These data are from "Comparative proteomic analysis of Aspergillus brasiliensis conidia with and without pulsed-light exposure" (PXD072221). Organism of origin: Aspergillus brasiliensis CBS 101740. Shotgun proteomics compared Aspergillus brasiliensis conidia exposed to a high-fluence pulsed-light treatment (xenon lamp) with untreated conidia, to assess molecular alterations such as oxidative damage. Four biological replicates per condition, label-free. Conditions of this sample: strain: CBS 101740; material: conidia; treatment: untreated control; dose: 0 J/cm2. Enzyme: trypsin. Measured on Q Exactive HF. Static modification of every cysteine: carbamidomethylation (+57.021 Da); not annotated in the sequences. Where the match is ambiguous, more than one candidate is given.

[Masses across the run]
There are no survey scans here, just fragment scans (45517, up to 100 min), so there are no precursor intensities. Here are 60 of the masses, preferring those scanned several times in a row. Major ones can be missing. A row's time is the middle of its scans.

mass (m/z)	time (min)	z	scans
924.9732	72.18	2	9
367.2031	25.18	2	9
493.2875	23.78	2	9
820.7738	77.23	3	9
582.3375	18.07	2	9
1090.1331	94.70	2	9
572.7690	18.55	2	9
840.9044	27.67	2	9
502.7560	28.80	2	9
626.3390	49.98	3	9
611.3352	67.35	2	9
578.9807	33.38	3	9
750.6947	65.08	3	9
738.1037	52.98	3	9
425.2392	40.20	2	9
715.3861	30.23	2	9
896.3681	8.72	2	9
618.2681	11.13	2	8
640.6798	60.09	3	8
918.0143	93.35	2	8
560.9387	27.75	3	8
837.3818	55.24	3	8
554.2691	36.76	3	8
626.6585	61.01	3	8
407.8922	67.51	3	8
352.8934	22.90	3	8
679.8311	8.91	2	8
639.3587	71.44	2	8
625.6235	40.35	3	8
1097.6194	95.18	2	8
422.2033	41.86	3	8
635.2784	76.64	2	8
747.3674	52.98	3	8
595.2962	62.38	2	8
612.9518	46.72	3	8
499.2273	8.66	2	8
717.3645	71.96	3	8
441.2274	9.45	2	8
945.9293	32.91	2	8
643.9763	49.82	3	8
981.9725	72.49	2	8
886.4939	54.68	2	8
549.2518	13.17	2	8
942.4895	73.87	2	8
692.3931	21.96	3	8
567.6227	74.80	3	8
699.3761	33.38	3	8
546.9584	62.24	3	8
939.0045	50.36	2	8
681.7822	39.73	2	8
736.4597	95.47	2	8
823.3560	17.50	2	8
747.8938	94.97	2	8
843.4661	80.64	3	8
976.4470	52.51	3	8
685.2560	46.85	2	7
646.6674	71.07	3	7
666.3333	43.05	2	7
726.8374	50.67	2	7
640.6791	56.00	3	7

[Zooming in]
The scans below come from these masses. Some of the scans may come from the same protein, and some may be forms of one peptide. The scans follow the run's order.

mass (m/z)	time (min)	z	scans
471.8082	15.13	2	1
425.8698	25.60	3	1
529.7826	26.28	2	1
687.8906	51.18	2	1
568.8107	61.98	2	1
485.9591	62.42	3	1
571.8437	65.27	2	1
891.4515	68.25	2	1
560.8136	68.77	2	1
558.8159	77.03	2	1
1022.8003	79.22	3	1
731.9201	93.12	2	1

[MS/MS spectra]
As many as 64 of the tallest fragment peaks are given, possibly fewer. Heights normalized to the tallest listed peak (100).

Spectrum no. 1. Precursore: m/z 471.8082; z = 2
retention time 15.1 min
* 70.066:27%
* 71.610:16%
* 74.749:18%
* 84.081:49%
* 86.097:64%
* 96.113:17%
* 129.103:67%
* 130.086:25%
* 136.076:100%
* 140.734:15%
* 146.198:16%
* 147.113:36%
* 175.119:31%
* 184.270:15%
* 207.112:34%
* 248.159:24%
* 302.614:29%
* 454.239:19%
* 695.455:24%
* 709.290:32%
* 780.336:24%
Suggested sequence: none found

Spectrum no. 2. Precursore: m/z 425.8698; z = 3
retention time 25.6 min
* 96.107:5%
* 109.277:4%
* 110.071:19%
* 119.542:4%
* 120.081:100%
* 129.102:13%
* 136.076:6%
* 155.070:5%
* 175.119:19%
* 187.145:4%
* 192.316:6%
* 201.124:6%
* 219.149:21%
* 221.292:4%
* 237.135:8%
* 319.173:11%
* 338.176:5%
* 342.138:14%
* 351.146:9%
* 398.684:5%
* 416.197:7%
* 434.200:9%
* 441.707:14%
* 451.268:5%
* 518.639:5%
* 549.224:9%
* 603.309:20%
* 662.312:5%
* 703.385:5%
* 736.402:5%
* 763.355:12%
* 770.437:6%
Suggested sequence: FEVHTIDDGSR, secure
Source protein: MHD domain-containing protein (ASPBRDRAFT_53717, A0A1L9UPM9)
Fragment matches:
mz,ion
110.071,immonium H
120.081,immonium F
175.119,y1
237.135,int(VH)
319.173,y3
434.200,y4
441.707,y8-H2O 2+
451.268,int(VHTI)
549.224,y5
662.312,y6
763.355,y7

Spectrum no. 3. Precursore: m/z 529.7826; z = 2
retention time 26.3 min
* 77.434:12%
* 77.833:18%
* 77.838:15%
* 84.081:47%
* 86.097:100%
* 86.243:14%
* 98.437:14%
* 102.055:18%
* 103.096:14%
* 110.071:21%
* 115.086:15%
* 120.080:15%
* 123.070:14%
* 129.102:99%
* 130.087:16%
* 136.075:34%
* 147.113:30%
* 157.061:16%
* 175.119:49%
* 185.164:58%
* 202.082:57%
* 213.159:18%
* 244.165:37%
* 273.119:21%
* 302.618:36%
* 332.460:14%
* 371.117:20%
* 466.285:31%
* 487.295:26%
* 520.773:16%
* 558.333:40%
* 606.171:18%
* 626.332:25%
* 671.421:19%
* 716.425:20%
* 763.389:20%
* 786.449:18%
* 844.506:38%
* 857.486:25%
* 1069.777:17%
Suggested sequence: SNADLAAIQR, secure
Source protein: Annexin (ASPBRDRAFT_132333, A0A1L9UAW4)
Fragment matches:
mz,ion
86.097,immonium L/I
175.119,y1
202.082,b2
273.119,b3
371.117,b4-NH3
487.295,y4
520.773,prec-H2O 2+
558.333,y5
671.421,y6
786.449,y7
857.486,y8

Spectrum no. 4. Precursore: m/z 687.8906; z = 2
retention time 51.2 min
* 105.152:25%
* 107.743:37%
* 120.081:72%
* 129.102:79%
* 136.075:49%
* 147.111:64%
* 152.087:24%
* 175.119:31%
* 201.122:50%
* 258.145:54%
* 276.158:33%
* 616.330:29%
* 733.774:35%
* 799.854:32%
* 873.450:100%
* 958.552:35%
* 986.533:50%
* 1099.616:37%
Suggested sequence: VRLDNFQILEK, probable
Source protein: MHD domain-containing protein (ASPBRDRAFT_53717, A0A1L9UPM9)
Fragment matches:
mz,ion
120.081,immonium F
129.102,y1-H2O
147.111,y1
258.145,y2-H2O
873.450,b7
986.533,b8
1099.616,b9

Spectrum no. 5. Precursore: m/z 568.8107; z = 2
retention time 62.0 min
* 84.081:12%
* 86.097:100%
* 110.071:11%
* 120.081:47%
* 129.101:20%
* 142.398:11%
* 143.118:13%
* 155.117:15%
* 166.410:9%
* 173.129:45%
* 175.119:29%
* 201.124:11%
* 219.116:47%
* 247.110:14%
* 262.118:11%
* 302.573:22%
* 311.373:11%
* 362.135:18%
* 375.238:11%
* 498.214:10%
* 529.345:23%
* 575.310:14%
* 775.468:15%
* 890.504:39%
Suggested sequence: M(+15.99)VDFVIQIR, secure
Source protein: Uncharacterized protein (ASPBRDRAFT_135349, A0A1L9U7J6)
Fragment matches:
mz,ion
86.097,immonium L/I
120.081,immonium F
175.119,y1
219.116,a2
247.110,b2
362.135,b3
529.345,y4
775.468,y6
890.504,y7

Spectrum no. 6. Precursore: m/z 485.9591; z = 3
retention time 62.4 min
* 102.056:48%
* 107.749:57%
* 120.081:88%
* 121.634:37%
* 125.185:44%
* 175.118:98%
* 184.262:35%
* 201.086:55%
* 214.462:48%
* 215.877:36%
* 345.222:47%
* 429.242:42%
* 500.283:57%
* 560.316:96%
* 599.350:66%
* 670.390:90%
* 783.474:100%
Suggested sequence: RTELVALINTLGR, secure
Source protein: Endoplasmic reticulum oxidoreductin-1 (ASPBRDRAFT_125833, A0A1L9UIX7)
Fragment matches:
mz,ion
102.056,immonium E
175.118,y1
345.222,y3
429.242,y4-NH3
500.283,b4
560.316,y5
599.350,b5
670.390,b6
783.474,b7

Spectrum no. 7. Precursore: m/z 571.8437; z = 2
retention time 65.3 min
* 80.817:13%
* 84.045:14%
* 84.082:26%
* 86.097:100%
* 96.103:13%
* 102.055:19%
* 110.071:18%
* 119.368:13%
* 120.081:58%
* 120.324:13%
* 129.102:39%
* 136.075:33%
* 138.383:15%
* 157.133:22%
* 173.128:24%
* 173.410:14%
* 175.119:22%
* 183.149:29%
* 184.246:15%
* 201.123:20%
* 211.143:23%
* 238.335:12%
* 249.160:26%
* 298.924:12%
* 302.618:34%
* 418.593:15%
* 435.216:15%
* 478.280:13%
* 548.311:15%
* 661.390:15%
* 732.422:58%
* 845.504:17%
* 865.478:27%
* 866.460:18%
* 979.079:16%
Suggested sequence: LSPLALLSNSK, secure
Source protein: Anaphase-promoting complex subunit 4 WD40 domain-containing protein (ASPBRDRAFT_179308, A0A1L9UHU2)
Fragment matches:
mz,ion
84.082,immonium K-NH3
86.097,immonium L/I
129.102,y1-H2O
173.128,a2
201.123,b2
435.216,y4
548.311,y5
661.390,y6
732.422,y7
845.504,y8

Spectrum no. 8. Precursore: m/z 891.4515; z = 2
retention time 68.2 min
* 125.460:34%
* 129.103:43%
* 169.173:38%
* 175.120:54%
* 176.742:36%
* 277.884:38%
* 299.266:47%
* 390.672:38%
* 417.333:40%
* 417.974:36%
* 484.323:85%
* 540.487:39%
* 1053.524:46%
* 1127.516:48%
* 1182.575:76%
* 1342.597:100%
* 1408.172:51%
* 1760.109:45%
Suggested sequence: IGVGICEENYYPLVR, probable
Source protein: CN hydrolase domain-containing protein (ASPBRDRAFT_205607, A0A1L9UNU4)
Fragment matches:
mz,ion
175.120,y1
484.323,y4
1053.524,y8
1182.575,y9
1342.597,y10

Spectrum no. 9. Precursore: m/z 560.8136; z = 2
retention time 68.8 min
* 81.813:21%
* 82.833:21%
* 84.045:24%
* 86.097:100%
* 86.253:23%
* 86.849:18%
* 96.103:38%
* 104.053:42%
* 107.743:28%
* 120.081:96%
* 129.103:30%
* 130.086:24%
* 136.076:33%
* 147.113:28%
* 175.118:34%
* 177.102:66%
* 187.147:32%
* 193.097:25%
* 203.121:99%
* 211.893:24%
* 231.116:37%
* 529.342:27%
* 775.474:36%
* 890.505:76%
Against scan 5, this peptide measures about 15.99 Da lighter. The peaks in common include that scan's y1, y4, y6 and y7. Moved by the same mass: scan 5's b2 to 231.116.
Suggested sequence: MVDFVIQIR, secure
Source protein: Uncharacterized protein (ASPBRDRAFT_135349, A0A1L9U7J6)
Fragment matches:
mz,ion
84.045,immonium Q-NH3
86.097,immonium L/I
104.053,immonium M
120.081,immonium F
175.118,y1
203.121,a2
231.116,b2
529.342,y4
775.474,y6
890.505,y7

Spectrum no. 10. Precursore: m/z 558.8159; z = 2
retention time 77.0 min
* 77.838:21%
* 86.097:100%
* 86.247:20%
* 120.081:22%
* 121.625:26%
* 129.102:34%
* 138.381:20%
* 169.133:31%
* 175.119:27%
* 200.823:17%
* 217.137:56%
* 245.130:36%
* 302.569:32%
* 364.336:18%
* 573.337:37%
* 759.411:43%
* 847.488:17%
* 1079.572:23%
Suggested sequence: IMLWVALDR, secure
Source protein: Uncharacterized protein (ASPBRDRAFT_135349, A0A1L9U7J6)
Fragment matches:
mz,ion
86.097,immonium L/I
175.119,y1
217.137,a2
245.130,b2
573.337,y5
759.411,y6

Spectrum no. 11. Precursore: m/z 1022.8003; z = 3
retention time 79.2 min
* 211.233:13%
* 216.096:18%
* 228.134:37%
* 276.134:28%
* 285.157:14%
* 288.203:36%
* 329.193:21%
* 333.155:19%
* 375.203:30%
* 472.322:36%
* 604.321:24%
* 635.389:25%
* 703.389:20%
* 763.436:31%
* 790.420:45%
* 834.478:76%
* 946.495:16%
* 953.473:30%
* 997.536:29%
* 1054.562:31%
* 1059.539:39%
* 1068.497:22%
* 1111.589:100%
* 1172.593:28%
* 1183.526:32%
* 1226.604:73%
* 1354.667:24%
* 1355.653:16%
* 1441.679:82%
Suggested sequence: GQFQYCENEAIN(+0.98)GLSQDGGYAQYALLR, favoured / GQFQYCEN(+0.98)EAINGLSQDGGYAQYALLR, outside chance
Source protein: Enoyl reductase (ER) domain-containing protein (ASPBRDRAFT_131303, A0A1L9UD52)
Fragment matches (top candidate):
mz,ion
216.096,int(SQ)
276.134,int(QF)
288.203,y2
333.155,b3
472.322,y4
635.389,y5
763.436,y6
834.478,y7
997.536,y8
1054.562,y9
1068.497,y20-H2O 2+
1111.589,y10
1226.604,y11
1354.667,y12
1441.679,y13

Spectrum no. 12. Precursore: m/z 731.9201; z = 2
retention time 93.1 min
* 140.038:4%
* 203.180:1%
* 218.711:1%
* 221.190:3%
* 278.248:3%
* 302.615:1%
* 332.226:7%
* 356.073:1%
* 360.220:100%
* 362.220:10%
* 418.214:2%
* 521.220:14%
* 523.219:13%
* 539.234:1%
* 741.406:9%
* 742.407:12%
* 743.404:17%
Suggested sequence: unknown

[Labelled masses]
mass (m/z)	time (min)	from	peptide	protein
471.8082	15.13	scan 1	unknown	-
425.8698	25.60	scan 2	FEVHTIDDGSR	MHD domain-containing protein (A0A1L9UPM9)
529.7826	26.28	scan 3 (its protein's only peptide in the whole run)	SNADLAAIQR	Annexin (A0A1L9UAW4) (rests on one peptide)
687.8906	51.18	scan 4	VRLDNFQILEK	MHD domain-containing protein (A0A1L9UPM9)
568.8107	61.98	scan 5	M(+15.99)VDFVIQIR	Uncharacterized protein (A0A1L9U7J6)
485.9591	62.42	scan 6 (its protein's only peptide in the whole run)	RTELVALINTLGR	Endoplasmic reticulum oxidoreductin-1 (A0A1L9UIX7) (rests on one peptide)
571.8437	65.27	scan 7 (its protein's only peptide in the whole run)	LSPLALLSNSK	Anaphase-promoting complex subunit 4 WD40 domain-containing protein (A0A1L9UHU2) (rests on one peptide)
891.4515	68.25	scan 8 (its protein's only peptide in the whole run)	IGVGICEENYYPLVR	CN hydrolase domain-containing protein (A0A1L9UNU4) (rests on one peptide)
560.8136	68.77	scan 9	MVDFVIQIR	Uncharacterized protein (A0A1L9U7J6)
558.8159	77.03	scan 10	IMLWVALDR	Uncharacterized protein (A0A1L9U7J6)
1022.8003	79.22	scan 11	GQFQYCENEAIN(+0.98)GLSQDGGYAQYALLR (uncertain)	Enoyl reductase (ER) domain-containing protein (A0A1L9UD52)
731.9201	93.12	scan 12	unknown	-

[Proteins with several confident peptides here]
- Scans 2 and 4: 2 peptides of MHD domain-containing protein (ASPBRDRAFT_53717, A0A1L9UPM9). These scans cover residues 616-626 and 797-807 of its 860 residues.
- Scans 5, 9 and 10: 2 peptides of Uncharacterized protein (ASPBRDRAFT_135349, A0A1L9U7J6). These scans cover residues 442-450 and 472-480 of its 680 residues.